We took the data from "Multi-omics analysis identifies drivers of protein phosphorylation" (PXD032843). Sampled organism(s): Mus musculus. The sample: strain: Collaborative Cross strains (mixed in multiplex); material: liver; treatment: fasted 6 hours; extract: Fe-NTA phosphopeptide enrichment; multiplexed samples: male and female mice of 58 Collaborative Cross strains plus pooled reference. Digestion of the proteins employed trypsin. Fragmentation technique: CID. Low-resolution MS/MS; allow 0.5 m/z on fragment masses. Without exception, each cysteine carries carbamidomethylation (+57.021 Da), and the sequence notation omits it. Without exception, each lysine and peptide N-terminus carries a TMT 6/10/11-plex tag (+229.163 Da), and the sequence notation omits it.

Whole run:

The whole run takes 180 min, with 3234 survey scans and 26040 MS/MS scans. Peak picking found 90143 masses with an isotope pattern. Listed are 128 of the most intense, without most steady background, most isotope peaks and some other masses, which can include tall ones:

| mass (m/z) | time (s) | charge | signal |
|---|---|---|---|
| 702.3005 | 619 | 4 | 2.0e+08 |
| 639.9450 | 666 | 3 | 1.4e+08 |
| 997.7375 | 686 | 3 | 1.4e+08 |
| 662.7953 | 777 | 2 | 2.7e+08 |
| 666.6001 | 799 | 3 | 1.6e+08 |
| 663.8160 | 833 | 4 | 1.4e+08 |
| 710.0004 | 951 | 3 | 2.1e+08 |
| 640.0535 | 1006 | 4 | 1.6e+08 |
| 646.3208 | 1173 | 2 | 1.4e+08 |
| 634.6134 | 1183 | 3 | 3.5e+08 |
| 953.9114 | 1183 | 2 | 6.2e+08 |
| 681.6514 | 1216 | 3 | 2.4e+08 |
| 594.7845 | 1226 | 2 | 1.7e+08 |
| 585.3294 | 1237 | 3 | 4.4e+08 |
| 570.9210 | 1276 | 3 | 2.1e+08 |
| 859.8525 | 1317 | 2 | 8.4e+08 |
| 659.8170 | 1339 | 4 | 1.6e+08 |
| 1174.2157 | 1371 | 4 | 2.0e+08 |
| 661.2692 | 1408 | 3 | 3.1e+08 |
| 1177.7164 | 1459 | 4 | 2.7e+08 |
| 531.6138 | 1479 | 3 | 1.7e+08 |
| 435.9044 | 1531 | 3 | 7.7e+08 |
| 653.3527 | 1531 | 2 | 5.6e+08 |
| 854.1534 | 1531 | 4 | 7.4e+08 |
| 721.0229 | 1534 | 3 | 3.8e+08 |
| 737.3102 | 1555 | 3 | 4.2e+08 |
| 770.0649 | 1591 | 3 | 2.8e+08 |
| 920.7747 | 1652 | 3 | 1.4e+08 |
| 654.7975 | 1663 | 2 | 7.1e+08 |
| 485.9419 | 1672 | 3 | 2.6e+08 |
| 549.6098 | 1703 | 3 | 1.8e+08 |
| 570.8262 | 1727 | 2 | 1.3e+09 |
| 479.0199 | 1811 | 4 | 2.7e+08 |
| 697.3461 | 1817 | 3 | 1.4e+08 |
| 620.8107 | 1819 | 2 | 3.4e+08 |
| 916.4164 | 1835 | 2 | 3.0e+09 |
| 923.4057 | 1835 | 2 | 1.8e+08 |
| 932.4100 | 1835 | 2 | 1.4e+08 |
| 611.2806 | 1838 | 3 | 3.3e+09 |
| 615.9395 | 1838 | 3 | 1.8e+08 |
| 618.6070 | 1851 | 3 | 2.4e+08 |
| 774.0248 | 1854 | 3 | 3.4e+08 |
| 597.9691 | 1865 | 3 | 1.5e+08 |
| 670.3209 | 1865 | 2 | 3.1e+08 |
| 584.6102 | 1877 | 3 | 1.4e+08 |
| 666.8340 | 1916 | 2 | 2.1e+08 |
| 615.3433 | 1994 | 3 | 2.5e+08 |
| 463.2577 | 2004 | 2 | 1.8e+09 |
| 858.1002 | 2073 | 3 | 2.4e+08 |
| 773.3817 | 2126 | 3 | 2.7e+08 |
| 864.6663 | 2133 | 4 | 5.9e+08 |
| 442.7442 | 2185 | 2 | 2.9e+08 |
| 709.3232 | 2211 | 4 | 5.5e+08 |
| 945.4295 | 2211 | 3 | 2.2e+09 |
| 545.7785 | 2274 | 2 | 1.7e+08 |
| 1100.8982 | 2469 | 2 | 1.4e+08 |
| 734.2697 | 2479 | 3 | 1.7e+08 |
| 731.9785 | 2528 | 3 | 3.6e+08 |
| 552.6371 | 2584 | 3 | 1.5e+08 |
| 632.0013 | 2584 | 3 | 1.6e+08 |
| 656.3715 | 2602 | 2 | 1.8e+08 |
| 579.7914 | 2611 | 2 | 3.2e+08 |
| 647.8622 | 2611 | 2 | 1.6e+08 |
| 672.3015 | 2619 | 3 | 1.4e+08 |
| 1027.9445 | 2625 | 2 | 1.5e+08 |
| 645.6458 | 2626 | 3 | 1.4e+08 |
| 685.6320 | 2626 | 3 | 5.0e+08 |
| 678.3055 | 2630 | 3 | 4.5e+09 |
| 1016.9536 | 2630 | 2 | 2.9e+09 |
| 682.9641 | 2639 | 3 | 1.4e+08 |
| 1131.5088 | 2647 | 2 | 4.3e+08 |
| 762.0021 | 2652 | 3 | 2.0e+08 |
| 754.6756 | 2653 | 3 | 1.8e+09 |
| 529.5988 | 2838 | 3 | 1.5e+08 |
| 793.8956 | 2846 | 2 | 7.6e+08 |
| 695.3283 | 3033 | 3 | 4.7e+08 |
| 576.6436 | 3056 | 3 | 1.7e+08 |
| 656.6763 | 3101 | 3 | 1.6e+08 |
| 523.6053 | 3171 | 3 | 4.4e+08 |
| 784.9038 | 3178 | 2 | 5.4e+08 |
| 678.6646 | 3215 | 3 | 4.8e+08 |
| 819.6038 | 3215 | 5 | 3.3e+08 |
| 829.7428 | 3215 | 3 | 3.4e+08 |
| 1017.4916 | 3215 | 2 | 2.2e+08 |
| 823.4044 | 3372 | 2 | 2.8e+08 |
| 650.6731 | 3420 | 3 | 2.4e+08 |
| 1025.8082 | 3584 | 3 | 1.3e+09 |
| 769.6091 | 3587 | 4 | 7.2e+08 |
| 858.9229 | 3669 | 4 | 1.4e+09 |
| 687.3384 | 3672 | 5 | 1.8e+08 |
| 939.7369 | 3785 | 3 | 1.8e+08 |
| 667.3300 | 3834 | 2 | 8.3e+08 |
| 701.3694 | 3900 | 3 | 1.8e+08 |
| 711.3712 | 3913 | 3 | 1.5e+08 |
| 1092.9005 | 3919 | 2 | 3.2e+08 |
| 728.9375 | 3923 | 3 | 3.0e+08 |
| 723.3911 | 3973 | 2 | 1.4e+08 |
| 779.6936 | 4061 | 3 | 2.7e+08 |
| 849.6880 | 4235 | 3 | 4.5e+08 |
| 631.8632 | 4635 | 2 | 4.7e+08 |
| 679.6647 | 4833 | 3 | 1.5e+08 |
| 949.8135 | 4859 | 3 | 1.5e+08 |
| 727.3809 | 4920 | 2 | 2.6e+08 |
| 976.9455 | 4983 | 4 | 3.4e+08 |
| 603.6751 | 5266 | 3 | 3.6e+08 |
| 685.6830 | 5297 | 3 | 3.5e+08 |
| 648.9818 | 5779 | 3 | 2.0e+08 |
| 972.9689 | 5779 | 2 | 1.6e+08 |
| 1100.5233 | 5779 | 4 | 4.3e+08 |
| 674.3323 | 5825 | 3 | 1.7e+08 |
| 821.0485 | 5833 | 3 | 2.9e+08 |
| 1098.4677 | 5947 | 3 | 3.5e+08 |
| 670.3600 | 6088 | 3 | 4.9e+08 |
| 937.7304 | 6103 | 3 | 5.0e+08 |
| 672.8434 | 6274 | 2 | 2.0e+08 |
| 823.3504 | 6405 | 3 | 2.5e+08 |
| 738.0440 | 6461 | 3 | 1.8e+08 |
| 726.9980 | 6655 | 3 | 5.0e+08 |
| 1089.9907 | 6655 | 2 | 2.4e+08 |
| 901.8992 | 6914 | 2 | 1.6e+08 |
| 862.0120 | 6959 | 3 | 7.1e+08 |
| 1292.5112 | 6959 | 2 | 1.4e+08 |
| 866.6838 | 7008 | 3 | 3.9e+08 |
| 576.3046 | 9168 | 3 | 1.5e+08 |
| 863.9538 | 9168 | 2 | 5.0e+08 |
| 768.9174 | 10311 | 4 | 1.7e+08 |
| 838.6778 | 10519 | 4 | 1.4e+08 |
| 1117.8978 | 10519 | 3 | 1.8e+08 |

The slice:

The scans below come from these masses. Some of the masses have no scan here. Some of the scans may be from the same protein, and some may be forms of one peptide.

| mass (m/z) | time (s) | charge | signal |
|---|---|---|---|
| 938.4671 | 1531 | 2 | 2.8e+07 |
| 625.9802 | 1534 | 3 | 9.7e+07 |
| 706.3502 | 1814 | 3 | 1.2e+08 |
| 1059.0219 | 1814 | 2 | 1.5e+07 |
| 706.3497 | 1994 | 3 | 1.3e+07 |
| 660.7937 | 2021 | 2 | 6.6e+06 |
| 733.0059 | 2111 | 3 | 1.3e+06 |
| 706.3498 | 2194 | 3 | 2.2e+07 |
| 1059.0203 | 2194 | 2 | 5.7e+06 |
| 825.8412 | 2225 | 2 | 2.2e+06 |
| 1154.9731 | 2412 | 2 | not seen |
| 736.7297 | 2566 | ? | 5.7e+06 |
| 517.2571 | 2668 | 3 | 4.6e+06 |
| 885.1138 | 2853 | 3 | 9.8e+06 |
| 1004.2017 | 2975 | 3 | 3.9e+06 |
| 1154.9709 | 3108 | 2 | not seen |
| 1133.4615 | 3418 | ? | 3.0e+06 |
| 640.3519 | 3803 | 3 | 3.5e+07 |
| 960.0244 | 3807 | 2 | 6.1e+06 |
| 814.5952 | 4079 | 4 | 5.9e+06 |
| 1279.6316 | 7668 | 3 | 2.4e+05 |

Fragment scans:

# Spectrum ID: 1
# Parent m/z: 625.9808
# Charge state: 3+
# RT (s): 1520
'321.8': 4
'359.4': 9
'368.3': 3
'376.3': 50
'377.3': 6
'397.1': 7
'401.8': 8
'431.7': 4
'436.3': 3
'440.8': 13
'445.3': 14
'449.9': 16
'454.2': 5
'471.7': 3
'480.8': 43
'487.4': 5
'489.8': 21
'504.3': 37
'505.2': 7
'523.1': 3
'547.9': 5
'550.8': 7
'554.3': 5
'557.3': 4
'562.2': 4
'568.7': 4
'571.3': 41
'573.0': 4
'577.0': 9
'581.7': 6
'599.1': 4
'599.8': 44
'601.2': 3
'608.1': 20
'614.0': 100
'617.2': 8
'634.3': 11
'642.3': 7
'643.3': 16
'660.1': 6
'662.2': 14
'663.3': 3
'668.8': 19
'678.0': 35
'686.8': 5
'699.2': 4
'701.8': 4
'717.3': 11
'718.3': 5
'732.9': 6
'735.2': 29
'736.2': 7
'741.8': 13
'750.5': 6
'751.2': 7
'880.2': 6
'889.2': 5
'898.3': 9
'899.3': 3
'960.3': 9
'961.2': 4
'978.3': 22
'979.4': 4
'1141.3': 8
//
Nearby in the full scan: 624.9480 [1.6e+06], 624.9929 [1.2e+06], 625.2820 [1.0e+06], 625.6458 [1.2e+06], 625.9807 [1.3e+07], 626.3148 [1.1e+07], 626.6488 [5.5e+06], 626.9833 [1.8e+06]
Labelled peaks: [(376.3, "y1 +K"), (504.3, "y2 +Q"), (735.2, "y5 +GSS"), (898.3, "y6 +Y"), (449.9, "y6(2+)"), (557.3, "y9(2+) +GSA"), (608.1, "y10(2+) +T"), (397.1, "b1 +S(ph)"), (662.2, "b4 +PPA"), (454.2, "b7(2+) +TGS"), (978.3, "b8 +A"), (489.8, "b8(2+)"), (1141.3, "b9 +Y"), (571.3, "b9(2+)"), (599.8, "b10(2+) +G"), (686.8, "b12(2+) +SS"), (717.3, "y5-H2O"), (445.3, "b7-H2O(2+)"), (960.3, "b8-H2O"), (440.8, "b8-H3PO4(2+)"), (480.8, "b8-H2O(2+)"), (550.8, "b10-H3PO4(2+)"), (678.0, "b12-H2O(2+)"), (701.8, "b13-H3PO4(2+)"), (741.8, "b13-H2O(2+)"), (634.3, "b11-H2O(2+) or y11-H2O(2+)"), (643.3, "y11(2+) or b11(2+)"), (377.3, "y1+i"), (505.2, "y2+i"), (663.3, "b4+i"), (736.2, "y5+i"), (899.3, "y6+i"), (961.2, "b8-H2O+i"), (979.4, "b8+i")]
Proposed sequence: S(ph)PPATGSAYGSSQK
Reliability: 55%
Runners-up: SPPAT(ph)GSAYGSSQK (35%); SPPATGS(ph)AYGSSQK (5%)
Positional isomers that this scan does not fully resolve.

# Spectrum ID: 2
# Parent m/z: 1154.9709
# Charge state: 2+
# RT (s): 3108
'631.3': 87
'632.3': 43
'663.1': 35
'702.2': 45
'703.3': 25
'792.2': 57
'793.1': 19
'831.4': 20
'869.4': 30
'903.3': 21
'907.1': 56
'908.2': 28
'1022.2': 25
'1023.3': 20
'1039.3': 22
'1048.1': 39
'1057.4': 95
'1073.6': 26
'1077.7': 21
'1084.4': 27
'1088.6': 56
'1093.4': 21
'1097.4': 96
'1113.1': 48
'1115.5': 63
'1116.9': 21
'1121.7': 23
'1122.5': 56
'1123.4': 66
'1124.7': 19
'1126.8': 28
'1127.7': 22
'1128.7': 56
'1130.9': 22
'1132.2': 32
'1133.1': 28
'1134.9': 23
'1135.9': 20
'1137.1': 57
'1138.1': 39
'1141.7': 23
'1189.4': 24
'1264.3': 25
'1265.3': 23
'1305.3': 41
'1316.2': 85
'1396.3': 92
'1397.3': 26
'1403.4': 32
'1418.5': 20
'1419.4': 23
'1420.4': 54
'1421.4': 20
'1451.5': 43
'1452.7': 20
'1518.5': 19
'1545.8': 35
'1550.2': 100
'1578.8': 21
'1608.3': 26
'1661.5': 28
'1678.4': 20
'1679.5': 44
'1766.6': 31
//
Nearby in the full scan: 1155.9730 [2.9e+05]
Labelled peaks: [(663.1, "y6"), (792.2, "y7 +E"), (907.1, "y8 +D"), (1022.2, "y9 +D"), (1264.3, "y11 +IE"), (1189.4, "b9-H3PO4"), (1419.4, "b11-H3PO4"), (793.1, "y7+i"), (908.2, "y8+i"), (1023.3, "y9+i"), (1265.3, "y11+i")]
Proposed sequence: FS(ph)GEEGEIEDDESGTENR
Reliability: 90%

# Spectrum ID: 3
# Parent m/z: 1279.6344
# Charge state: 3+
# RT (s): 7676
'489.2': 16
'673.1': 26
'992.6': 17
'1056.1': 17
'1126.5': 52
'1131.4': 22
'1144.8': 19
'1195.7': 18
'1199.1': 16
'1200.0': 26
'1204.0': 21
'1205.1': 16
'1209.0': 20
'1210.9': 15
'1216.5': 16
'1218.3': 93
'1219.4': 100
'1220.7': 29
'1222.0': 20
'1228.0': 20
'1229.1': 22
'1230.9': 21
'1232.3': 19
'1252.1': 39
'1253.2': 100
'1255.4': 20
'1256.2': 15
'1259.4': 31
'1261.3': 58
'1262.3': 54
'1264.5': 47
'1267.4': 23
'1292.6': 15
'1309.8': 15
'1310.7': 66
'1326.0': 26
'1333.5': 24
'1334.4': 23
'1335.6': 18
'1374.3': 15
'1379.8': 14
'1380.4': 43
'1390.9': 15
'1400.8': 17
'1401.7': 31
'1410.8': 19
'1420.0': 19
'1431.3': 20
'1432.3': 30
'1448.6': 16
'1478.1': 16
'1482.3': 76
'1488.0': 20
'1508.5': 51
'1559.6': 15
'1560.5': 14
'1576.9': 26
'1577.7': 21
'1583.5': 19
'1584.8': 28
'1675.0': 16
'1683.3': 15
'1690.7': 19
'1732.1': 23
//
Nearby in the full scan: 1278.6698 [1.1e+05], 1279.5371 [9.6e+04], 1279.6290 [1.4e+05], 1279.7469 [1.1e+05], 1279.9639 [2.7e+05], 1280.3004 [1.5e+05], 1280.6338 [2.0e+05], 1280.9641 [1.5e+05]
Labelled peaks: [(489.2, "y2 +IK"), (992.6, "y6"), (1218.3, "y8 +PE"), (1333.5, "y9 +D"), (1448.6, "y10 +D"), (1675.0, "b28(2+)"), (1559.6, "y11-NH3"), (1292.6, "y21-H2O(2+)"), (1261.3, "b22-H3PO4(2+)"), (1374.3, "b24-H3PO4(2+)"), (1478.1, "b25-H2O(2+)"), (1131.4, "b8-NH3 or b19(2+)"), (1309.8, "b23-H3PO4(2+) or b22(2+)"), (1334.4, "y9+i")]
Proposed sequence: RCSVTSVESTVSS(ph)GTQTAIQDDPEQFEVIK
Reliability: 15%
Runners-up: RCSVTSVESTVSSGTQT(ph)AIQDDPEQFEVIK (15%); RCSVTSVESTVS(ph)SGTQTAIQDDPEQFEVIK (10%); RCSVTSVESTVSSGT(ph)QTAIQDDPEQFEVIK (5%); something unlisted (55%)
Positional isomers that this scan does not fully resolve.

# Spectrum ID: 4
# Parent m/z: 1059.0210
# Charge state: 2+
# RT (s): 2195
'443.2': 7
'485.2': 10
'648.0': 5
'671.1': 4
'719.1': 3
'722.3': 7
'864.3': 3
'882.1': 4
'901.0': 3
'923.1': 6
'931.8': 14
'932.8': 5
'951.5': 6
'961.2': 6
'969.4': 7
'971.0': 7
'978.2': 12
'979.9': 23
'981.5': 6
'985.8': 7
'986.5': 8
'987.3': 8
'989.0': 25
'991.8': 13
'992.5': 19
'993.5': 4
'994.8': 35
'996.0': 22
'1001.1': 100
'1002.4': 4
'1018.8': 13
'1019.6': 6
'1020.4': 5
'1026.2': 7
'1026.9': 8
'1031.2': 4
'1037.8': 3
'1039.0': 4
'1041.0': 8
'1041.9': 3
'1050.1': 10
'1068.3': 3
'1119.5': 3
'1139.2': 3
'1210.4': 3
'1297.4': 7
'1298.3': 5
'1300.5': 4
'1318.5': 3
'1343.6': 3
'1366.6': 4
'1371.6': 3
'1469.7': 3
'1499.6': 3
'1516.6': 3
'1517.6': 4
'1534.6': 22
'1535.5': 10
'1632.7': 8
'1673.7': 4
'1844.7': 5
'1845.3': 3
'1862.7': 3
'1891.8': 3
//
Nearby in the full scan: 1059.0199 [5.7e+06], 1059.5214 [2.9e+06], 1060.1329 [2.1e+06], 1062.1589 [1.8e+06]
Labelled peaks: [(648.0, "y8"), (981.5, "y11 +VYA"), (1068.3, "y12 +S"), (1210.4, "y14 +AA"), (1297.4, "y15 +S"), (1632.7, "y18 +PAS(ph)"), (485.2, "b2 +VR"), (978.2, "b7"), (1469.7, "b12"), (864.3, "y10-H2O"), (1366.6, "y16-H3PO4"), (1517.6, "y17-H2O"), (1534.6, "y18-H3PO4"), (722.3, "b5-H3PO4"), (961.2, "b7-NH3"), (951.5, "b8-H3PO4"), (1119.5, "b9-NH3"), (1300.5, "b11-H3PO4"), (1371.6, "b12-H3PO4"), (1499.6, "b14-H3PO4"), (1844.7, "b19-H3PO4"), (1050.1, "p-H2O(2+)"), (1298.3, "y15+i")]
Proposed sequence: VRPAS(ph)SAASVYAGAGGSGSR
Reliability: 85%
Runners-up: VRPASS(ph)AASVYAGAGGSGSR (15%)
Positional isomers that this scan does not fully resolve.

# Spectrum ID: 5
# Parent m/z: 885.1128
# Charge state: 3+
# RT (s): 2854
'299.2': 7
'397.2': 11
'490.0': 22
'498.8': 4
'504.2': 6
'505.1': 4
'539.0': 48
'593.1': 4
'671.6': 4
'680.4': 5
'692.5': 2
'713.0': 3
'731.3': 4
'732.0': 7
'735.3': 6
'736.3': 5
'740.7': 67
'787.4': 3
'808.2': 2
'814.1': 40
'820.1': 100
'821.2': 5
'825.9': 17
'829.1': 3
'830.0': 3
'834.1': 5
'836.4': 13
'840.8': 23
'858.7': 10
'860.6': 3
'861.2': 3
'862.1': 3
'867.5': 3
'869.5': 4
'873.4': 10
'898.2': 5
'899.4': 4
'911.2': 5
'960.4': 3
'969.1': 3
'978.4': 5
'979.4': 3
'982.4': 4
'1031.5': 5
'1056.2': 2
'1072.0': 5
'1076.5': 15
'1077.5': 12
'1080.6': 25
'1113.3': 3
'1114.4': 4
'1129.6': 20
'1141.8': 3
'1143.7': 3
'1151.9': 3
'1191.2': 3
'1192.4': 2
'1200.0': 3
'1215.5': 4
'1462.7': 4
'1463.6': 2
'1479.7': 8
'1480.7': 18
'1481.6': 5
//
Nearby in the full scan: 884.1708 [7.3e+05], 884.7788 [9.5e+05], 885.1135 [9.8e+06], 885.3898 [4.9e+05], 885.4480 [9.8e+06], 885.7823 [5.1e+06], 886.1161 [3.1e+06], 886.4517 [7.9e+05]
Labelled peaks: [(504.2, "y2 +QK"), (735.3, "y5 +GSS"), (1479.7, "y13"), (740.7, "y13(2+)"), (1080.6, "y17(2+)"), (397.2, "b1 +S(ph)"), (593.1, "b3 +PV"), (1462.7, "y13-NH3"), (731.3, "y13-H2O(2+)"), (1076.5, "b6-H3PO4"), (539.0, "b6-H3PO4(2+)"), (1077.5, "b6-H3PO4+i"), (1463.6, "y13-NH3+i")]
Proposed sequence: S(ph)PVGKS(ph)PPATGSAYGSSQK
Reliability: 60%
Runners-up: S(ph)PVGKSPPAT(ph)GSAYGSSQK (15%); S(ph)PVGKSPPATGS(ph)AYGSSQK (10%); something unlisted (15%)
Positional isomers that this scan does not fully resolve.

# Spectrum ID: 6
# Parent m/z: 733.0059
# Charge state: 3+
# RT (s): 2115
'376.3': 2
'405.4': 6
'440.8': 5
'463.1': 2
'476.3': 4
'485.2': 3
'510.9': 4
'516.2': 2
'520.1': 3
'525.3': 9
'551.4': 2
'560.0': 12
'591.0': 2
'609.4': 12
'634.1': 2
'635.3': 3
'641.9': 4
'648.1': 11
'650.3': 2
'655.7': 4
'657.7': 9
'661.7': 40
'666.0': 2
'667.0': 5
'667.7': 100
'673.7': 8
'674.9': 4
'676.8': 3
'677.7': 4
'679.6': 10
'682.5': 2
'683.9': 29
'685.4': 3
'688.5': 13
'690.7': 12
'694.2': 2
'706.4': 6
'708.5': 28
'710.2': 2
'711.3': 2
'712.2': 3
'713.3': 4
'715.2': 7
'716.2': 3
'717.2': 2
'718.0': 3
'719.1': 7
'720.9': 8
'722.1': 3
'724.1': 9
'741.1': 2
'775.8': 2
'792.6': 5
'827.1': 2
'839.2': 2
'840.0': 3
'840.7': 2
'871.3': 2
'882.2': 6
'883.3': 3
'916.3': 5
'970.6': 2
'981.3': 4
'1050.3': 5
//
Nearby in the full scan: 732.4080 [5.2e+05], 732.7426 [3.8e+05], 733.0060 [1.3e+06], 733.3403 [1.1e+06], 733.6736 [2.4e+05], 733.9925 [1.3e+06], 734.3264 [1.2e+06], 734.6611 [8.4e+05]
Against scan 4, this peptide measures about 79.97 Da heavier. Recurring here: scan 4's b2, y8 and y11.
Labelled peaks: [(520.1, "y6"), (648.1, "y8 +GA"), (719.1, "y9 +A"), (882.2, "y10 +Y"), (981.3, "y11 +V"), (485.2, "b2 +VR"), (525.3, "b8(2+)"), (1050.3, "y12-H3PO4"), (724.1, "y16-H3PO4(2+)"), (635.3, "b4-H2O"), (440.8, "b7-H3PO4(2+)"), (476.3, "b8-H3PO4(2+)"), (560.0, "b9-H3PO4(2+)"), (609.4, "b10-H3PO4(2+)"), (690.7, "b11-H3PO4(2+)"), (883.3, "y10+i")]
Proposed sequence: VRPASS(ph)AAS(ph)VYAGAGGSGSR
Reliability: 55%
Runners-up: VRPAS(ph)SAAS(ph)VYAGAGGSGSR (45%)
Positional isomers that this scan does not fully resolve.

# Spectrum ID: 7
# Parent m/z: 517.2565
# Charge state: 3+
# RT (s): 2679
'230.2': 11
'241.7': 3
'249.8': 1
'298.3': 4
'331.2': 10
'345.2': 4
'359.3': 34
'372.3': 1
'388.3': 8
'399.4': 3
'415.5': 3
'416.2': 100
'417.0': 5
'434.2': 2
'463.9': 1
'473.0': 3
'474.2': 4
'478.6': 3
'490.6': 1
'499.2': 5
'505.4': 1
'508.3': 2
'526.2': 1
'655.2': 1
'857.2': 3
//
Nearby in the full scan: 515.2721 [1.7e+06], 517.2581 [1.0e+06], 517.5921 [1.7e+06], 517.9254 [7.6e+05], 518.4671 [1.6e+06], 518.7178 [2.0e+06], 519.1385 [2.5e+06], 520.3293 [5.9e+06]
Labelled peaks: [(345.2, "y3 +GLR"), (241.7, "y4(2+) +H"), (298.3, "y5(2+) +I"), (399.4, "y7(2+) +SD")]
Proposed sequence: QS(ph)VESDIHGLR
Reliability: 85%
Runners-up: something unlisted (15%)

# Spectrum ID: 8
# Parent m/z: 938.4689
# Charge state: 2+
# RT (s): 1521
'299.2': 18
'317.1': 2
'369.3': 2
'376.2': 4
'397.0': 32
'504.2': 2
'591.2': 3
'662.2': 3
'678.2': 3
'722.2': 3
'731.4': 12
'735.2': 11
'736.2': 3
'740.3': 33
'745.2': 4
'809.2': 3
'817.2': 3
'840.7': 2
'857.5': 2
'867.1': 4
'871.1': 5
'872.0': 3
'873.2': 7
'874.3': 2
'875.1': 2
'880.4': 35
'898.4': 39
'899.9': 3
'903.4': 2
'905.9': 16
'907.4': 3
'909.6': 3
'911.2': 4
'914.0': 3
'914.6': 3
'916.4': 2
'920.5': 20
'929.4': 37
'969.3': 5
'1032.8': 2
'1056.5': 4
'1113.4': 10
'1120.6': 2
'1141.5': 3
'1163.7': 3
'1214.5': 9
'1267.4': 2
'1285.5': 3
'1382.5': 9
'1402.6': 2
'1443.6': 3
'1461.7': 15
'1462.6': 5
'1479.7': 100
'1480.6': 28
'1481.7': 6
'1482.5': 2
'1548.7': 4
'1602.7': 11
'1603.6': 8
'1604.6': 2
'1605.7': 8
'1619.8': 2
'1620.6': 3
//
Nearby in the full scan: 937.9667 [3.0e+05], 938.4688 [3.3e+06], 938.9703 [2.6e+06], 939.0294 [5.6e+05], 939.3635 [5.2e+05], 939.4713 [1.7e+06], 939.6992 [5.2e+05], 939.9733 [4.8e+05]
Labelled peaks: [(376.2, "y1 +K"), (504.2, "y2 +Q"), (678.2, "y4 +SS"), (735.2, "y5 +G"), (898.4, "y6 +Y"), (969.3, "y7 +A"), (1056.5, "y8 +S"), (1113.4, "y9 +G"), (1214.5, "y10 +T"), (1382.5, "y12 +PA"), (1479.7, "y13 +P"), (740.3, "y13(2+)"), (397.0, "b1 +S(ph)"), (662.2, "b4 +PPA"), (907.4, "b7 +TGS"), (1141.5, "b9 +AY"), (1461.7, "y13-H2O"), (731.4, "y13-H2O(2+)"), (745.2, "b5-H2O"), (722.2, "b6-H3PO4"), (809.2, "b7-H3PO4"), (880.4, "b8-H3PO4"), (1402.6, "b13-H3PO4"), (929.4, "p-H2O(2+)"), (736.2, "y5+i"), (1480.6, "y13+i")]
Proposed sequence: S(ph)PPATGSAYGSSQK
Reliability: 99%

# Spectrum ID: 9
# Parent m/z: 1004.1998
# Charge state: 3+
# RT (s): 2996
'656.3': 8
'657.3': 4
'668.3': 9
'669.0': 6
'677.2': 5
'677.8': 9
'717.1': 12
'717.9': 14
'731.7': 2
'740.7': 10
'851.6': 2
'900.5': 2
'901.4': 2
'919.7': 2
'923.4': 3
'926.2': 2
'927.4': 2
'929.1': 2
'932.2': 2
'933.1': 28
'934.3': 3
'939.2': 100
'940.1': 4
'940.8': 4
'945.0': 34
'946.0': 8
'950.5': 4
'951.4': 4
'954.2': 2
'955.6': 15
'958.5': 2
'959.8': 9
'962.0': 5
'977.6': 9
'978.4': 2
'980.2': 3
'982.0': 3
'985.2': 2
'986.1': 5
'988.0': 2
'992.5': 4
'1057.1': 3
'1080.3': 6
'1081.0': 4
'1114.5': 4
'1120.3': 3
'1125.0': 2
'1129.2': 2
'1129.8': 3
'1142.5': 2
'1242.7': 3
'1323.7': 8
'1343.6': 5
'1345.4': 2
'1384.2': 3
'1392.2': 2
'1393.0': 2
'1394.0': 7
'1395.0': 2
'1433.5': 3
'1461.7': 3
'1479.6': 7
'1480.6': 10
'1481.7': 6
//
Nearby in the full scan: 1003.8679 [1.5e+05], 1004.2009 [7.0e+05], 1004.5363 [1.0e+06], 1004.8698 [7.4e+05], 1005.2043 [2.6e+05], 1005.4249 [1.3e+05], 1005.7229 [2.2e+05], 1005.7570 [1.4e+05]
Labelled peaks: [(1479.6, "y13"), (740.7, "y13(2+)"), (1129.2, "y18(2+)"), (950.5, "b4"), (1057.1, "b14(2+)"), (656.3, "b2-H3PO4"), (717.9, "b7-H3PO4(2+)"), (900.5, "b11-H3PO4(2+)"), (929.1, "b12-H3PO4(2+)"), (657.3, "b2-H3PO4+i")]
Proposed sequence: KS(ph)PVGKS(ph)PPATGSAYGSSQK
Reliability: 65%
Runners-up: KS(ph)PVGKSPPATGSAYGSS(ph)QK (5%); KS(ph)PVGKSPPATGSAYGS(ph)SQK (5%); something unlisted (25%)
Positional isomers that this scan does not fully resolve.

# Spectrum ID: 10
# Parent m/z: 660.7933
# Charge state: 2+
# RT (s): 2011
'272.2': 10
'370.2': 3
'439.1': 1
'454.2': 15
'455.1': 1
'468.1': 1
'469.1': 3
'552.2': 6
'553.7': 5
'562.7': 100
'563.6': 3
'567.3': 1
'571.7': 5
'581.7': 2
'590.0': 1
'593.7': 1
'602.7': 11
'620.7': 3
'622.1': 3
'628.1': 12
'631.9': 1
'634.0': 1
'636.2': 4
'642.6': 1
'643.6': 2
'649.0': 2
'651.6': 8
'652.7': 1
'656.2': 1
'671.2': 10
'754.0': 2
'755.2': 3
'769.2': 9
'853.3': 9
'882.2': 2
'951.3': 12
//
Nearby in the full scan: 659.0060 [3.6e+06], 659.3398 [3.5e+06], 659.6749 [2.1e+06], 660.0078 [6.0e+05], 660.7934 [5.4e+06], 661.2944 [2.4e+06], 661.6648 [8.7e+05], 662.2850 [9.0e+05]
Labelled peaks: [(272.2, "y2 +PR"), (552.2, "y4 +LS(ph)"), (853.3, "y7 +VSD"), (769.2, "b5"), (454.2, "y4-H3PO4"), (656.2, "y6-H3PO4"), (755.2, "y7-H3PO4"), (370.2, "b2-H3PO4"), (469.1, "b3-H3PO4"), (636.2, "b4-H2O"), (671.2, "b5-H3PO4"), (951.3, "b7-H3PO4"), (651.6, "p-H2O(2+)"), (455.1, "y4-H3PO4+i")]
Proposed sequence: AS(ph)VSDLS(ph)PR
Reliability: 99%

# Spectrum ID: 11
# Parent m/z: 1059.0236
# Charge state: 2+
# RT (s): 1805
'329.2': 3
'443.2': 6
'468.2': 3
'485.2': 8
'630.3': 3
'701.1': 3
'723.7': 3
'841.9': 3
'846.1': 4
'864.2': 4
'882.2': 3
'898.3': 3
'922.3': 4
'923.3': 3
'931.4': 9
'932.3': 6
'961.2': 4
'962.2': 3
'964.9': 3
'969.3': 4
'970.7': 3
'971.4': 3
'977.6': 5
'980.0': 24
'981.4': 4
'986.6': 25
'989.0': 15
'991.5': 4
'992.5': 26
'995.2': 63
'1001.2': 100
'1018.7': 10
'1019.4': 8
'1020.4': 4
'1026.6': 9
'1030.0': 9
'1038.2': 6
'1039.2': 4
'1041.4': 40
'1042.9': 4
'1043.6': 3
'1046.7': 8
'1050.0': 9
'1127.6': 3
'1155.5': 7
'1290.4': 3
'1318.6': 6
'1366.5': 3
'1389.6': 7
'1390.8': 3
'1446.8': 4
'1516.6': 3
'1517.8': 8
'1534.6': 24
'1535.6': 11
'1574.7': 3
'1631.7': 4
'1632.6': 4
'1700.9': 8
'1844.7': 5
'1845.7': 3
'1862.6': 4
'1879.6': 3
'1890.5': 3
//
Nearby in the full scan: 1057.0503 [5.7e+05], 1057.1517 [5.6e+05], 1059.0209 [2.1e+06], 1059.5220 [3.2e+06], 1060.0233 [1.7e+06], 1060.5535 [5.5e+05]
Labelled peaks: [(1290.4, "y14"), (1632.6, "y18"), (329.2, "b1 +V"), (485.2, "b2 +R"), (898.3, "b7"), (969.3, "b8 +A"), (1155.5, "b10 +SV"), (1318.6, "b11 +Y"), (1389.6, "b12 +A"), (1446.8, "b13 +G"), (1517.8, "b14 +A"), (1574.7, "b15 +G"), (1631.7, "b16 +G"), (630.3, "y8-H3PO4"), (701.1, "y9-H3PO4"), (864.2, "y10-H3PO4"), (1366.5, "y16-H3PO4"), (1534.6, "y18-H3PO4"), (468.2, "b2-NH3"), (1844.7, "b19-H3PO4"), (1127.6, "a10"), (1050.0, "p-H2O(2+)"), (1390.8, "b12+i"), (1845.7, "b19-H3PO4+i")]
Proposed sequence: VRPASSAASVYAGAGGSGS(ph)R
Reliability: 50%
Runners-up: VRPASSAASVYAGAGGS(ph)GSR (50%)
Positional isomers that this scan does not fully resolve.

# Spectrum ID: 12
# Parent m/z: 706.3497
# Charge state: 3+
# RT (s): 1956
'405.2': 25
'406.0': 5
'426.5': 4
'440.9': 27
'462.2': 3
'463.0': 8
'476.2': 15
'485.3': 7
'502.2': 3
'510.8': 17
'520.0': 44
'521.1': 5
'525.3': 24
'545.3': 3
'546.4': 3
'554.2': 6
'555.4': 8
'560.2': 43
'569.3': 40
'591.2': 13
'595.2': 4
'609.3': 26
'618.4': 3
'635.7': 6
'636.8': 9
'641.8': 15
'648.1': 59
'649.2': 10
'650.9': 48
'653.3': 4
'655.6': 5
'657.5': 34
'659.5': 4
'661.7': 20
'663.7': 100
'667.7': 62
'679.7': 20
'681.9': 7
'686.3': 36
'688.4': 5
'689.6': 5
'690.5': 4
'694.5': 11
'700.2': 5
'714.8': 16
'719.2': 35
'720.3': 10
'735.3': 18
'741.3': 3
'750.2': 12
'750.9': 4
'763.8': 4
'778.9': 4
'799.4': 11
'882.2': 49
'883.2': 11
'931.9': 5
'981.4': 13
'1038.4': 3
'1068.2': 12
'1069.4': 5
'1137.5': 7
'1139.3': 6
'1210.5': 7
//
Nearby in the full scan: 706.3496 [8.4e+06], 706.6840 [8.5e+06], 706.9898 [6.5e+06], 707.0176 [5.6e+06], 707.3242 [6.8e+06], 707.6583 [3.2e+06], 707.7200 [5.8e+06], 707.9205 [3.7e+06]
Same neutral mass as scan 4, in a different charge state, but 4 min earlier. A modification may sit on another residue here, which would move the fragments between the two sites. The peaks in common include that scan's b2, y8, y11, y12 and y14.
Labelled peaks: [(463.0, "y5"), (520.0, "y6 +G"), (591.2, "y7 +A"), (648.1, "y8 +G"), (719.2, "y9 +A"), (882.2, "y10 +Y"), (981.4, "y11 +V"), (1068.2, "y12 +S"), (1139.3, "y13 +A"), (1210.5, "y14 +A"), (485.3, "b2 +VR"), (653.3, "b4 +PA"), (525.3, "b8(2+)"), (735.3, "b12(2+)"), (763.8, "b13(2+) +G"), (799.4, "b14(2+) +A"), (502.2, "y6-H2O"), (405.2, "b6-H3PO4(2+)"), (476.2, "b8-H3PO4(2+)"), (1038.4, "b9-H3PO4"), (1137.5, "b10-H3PO4"), (569.3, "b10-H3PO4(2+)"), (609.3, "b10-H2O(2+)"), (650.9, "b11-H3PO4(2+)"), (686.3, "b12-H3PO4(2+)"), (714.8, "b13-H3PO4(2+)"), (750.2, "b14-H3PO4(2+)"), (778.9, "b15-H3PO4(2+)"), (554.2, "a3"), (521.1, "y6+i"), (649.2, "y8+i"), (720.3, "y9+i"), (883.2, "y10+i"), (1069.4, "y12+i")]
Proposed sequence: VRPASS(ph)AASVYAGAGGSGSR
Reliability: 60%
Runners-up: VRPAS(ph)SAASVYAGAGGSGSR (35%)
Positional isomers that this scan does not fully resolve.

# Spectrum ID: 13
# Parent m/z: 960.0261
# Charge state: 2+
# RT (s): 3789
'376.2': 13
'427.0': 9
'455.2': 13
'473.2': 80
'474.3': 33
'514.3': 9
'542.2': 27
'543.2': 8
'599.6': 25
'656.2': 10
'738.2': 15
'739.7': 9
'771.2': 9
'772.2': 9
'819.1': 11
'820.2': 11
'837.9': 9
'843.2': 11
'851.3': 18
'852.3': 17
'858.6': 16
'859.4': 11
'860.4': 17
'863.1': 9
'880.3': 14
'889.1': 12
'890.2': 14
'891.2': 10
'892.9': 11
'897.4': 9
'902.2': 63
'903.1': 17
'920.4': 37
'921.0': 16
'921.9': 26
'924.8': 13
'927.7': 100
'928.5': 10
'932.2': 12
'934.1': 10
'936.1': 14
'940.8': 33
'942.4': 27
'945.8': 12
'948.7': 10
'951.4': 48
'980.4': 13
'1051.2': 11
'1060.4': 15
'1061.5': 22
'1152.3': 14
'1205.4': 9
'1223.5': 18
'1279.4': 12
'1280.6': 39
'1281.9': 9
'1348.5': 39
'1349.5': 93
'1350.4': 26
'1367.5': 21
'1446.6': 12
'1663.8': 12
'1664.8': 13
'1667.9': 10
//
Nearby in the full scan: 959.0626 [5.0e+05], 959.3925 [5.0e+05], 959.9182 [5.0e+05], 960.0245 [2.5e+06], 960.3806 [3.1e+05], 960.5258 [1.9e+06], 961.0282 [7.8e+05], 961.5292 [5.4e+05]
Labelled peaks: [(376.2, "y1 +K"), (473.2, "y2 +P"), (1280.6, "y10"), (455.2, "b2 +PQ"), (1446.6, "b12"), (1348.5, "b12-H3PO4"), (514.3, "a3"), (542.2, "b3 or y3-H3PO4"), (851.3, "y6-H2O or b6"), (951.4, "p-H2O(2+)"), (474.3, "y2+i")]
Proposed sequence: PQSPVIQATAGS(ph)PK
Reliability: 95%
Runners-up: PQSPVIQAT(ph)AGSPK (5%)
Positional isomers that this scan does not fully resolve.

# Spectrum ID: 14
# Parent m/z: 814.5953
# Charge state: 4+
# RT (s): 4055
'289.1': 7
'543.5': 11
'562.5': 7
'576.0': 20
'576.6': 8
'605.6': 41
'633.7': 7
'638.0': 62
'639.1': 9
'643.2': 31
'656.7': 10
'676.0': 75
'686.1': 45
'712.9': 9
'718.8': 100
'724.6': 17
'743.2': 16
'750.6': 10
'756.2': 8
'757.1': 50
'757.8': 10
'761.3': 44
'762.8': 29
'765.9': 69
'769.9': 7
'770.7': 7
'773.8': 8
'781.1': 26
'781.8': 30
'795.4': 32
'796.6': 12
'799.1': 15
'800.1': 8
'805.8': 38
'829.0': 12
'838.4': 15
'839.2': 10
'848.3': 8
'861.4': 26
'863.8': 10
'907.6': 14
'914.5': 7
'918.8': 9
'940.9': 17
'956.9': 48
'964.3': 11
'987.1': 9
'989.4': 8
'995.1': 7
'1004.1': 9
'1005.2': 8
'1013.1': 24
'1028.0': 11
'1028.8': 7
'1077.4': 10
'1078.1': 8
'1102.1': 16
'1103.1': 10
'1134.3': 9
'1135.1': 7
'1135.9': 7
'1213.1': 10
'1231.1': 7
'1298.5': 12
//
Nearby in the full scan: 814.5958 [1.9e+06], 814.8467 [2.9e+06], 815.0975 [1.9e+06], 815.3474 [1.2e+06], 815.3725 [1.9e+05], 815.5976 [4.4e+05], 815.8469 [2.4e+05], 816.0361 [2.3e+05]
Labelled peaks: [(289.1, "y2 +NR"), (576.0, "y5 +GTE"), (743.2, "y6 +S(ph)"), (987.1, "y8 +DE"), (1102.1, "y9 +D"), (1231.1, "y10 +E"), (765.9, "y13(2+) +GEI"), (799.1, "b9(2+)"), (638.0, "b12(3+) +EGE"), (1013.1, "b13(2+) +I"), (1077.4, "b14(2+) +E"), (718.8, "b14(3+)"), (757.1, "b15(3+) +D"), (795.4, "b16(3+) +D"), (838.4, "b17(3+) +E"), (781.1, "y14-H3PO4(2+)"), (656.7, "b7-H3PO4(2+)"), (643.2, "b13-H3PO4(3+)"), (686.1, "b14-H3PO4(3+)"), (805.8, "b17-H3PO4(3+)"), (995.1, "b22-H3PO4(3+)"), (956.9, "b12(2+) or b21-H3PO4(3+)"), (1004.1, "y9-H3PO4 or b13-H2O(2+)"), (1103.1, "y9+i")]
Proposed sequence: WAHDKFS(ph)GEEGEIEDDES(ph)GTENR
Reliability: 75%
Runners-up: WAHDKFS(ph)GEEGEIEDDESGT(ph)ENR (25%)
Positional isomers that this scan does not fully resolve.

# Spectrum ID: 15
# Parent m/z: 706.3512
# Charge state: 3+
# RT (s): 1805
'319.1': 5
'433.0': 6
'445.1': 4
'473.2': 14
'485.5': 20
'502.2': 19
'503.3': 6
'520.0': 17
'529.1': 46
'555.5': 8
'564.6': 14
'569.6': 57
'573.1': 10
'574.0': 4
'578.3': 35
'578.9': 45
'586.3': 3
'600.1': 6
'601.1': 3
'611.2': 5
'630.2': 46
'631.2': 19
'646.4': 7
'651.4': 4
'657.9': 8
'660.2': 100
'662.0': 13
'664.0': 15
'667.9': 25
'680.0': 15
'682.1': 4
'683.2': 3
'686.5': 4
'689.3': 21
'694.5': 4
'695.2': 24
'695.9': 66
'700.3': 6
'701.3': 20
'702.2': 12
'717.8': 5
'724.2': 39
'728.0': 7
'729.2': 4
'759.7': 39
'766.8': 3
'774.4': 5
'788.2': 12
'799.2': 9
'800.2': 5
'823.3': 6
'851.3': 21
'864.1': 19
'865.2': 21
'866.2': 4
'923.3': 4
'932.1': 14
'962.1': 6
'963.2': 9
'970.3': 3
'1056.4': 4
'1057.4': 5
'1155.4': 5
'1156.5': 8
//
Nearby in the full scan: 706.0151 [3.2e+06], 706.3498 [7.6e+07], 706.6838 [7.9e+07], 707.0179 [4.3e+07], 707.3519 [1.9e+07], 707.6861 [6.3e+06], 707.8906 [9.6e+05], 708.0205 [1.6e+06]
Labelled peaks: [(319.1, "y3 +GSR"), (600.1, "y6 +GGS(ph)"), (799.2, "y9 +AGA"), (689.3, "y15(2+)"), (1056.4, "b9"), (529.1, "b9(2+)"), (578.3, "b10(2+) +V"), (660.2, "b11(2+) +Y"), (695.9, "b12(2+) +A"), (724.2, "b13(2+) +G"), (759.7, "b14(2+) +A"), (788.2, "b15(2+) +G"), (445.1, "y5-H3PO4"), (502.2, "y6-H3PO4"), (630.2, "y8-H3PO4"), (701.3, "y9-H3PO4"), (433.0, "y10-H3PO4(2+)"), (569.6, "b10-H2O(2+)"), (851.3, "b17-H3PO4(2+)"), (923.3, "b19-H3PO4(2+)"), (485.5, "b2 or b8(2+)"), (564.6, "y19-H3PO4(3+) or b3-H2O"), (503.3, "y6-H3PO4+i"), (631.2, "y8-H3PO4+i"), (800.2, "y9+i")]
Proposed sequence: VRPASSAASVYAGAGGS(ph)GSR
Reliability: 80%
Runners-up: VRPASSAASVYAGAGGSGS(ph)R (15%)
Positional isomers that this scan does not fully resolve.

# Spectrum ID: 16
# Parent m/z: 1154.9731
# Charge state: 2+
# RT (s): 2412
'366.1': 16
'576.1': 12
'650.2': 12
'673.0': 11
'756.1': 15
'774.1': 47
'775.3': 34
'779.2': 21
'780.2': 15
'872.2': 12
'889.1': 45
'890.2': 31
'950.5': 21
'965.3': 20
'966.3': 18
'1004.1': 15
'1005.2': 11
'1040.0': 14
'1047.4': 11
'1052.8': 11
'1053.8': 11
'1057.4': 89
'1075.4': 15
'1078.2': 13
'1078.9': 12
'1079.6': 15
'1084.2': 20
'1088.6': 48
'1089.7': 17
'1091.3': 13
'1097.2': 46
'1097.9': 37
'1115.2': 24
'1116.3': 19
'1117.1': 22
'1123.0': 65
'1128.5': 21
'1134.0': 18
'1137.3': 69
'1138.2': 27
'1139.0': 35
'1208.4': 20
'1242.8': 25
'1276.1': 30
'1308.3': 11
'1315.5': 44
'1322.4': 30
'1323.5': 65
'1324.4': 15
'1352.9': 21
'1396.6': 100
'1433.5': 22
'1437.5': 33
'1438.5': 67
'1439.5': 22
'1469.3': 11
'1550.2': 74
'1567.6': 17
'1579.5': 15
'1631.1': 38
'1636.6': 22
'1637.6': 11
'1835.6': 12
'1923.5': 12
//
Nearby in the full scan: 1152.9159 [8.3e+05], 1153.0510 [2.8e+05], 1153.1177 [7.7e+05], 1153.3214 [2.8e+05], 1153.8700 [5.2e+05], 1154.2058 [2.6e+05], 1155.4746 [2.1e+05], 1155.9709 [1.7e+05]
Labelled peaks: [(576.1, "y5"), (872.2, "y7 +ES(ph)"), (673.0, "y11(2+)"), (650.2, "b4"), (779.2, "b5 +E"), (965.3, "b7 +GE"), (1322.4, "b10 +IED"), (1437.5, "b11 +D")]
Proposed sequence: FSGEEGEIEDDES(ph)GTENR
Reliability: 65%
Runners-up: FSGEEGEIEDDESGT(ph)ENR (20%)
Positional isomers that this scan does not fully resolve.

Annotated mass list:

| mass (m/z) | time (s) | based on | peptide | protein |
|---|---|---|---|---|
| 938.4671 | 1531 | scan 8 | S(ph)PPATGSAYGSSQK | Thrap3 |
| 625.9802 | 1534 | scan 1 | S(ph)PPATGSAYGSSQK (site uncertain) | Thrap3 |
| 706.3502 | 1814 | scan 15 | VRPASSAASVYAGAGGS(ph)GSR (site uncertain) | Krt18 (or a close relative) |
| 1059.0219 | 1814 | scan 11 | VRPASSAASVYAGAGGSGS(ph)R (site uncertain) | Krt18 (or a close relative) |
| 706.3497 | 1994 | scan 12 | VRPASS(ph)AASVYAGAGGSGSR (site uncertain) | Krt18 (or a close relative) |
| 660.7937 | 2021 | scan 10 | AS(ph)VSDLS(ph)PR | Thrap3 |
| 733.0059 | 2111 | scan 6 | VRPASS(ph)AAS(ph)VYAGAGGSGSR (site uncertain) | Krt18 (or a close relative) |
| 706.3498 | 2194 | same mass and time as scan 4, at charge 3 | VRPAS(ph)SAASVYAGAGGSGSR (site uncertain) | Krt18 (or a close relative) |
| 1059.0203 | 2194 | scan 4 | VRPAS(ph)SAASVYAGAGGSGSR (site uncertain) | Krt18 (or a close relative) |
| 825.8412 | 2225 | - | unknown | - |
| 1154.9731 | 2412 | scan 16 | FSGEEGEIEDDES(ph)GTENR (site uncertain) | Thrap3 |
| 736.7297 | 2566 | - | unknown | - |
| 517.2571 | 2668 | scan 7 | QS(ph)VESDIHGLR | Krt18 (or a close relative) |
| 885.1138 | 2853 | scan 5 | S(ph)PVGKS(ph)PPATGSAYGSSQK (site uncertain) | Thrap3 |
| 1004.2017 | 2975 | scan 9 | KS(ph)PVGKS(ph)PPATGSAYGSSQK (uncertain) | Thrap3, if the peptide is right |
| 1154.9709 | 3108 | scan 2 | FS(ph)GEEGEIEDDESGTENR | Thrap3 |
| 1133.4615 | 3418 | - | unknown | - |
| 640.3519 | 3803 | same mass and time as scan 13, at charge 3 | PQSPVIQATAGS(ph)PK (site uncertain) | Arfgef2 |
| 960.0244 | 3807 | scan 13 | PQSPVIQATAGS(ph)PK (site uncertain) | Arfgef2 |
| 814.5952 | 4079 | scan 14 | WAHDKFS(ph)GEEGEIEDDES(ph)GTENR (site uncertain) | Thrap3 |
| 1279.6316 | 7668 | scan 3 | RCSVTSVESTVSS(ph)GTQTAIQDDPEQFEVIK (only a guess) | Arfgef2, if the peptide is right |

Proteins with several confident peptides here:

- Scans 1, 2, 5, 8, 10, 14 and 16: 5 peptides of Thyroid hormone receptor-associated protein 3 (Thrap3, Q569Z6). These scans cover residues 237-245, 315-333 and 918-940 of its 951 residues. Scan 9 may belong here too.
- Scans 4, 6, 7, 11, 12 and 15: 2 peptides of Keratin, type I cytoskeletal 18 (Krt18, P05784). These scans cover residues 27-46 and 169-179 of its 423 residues.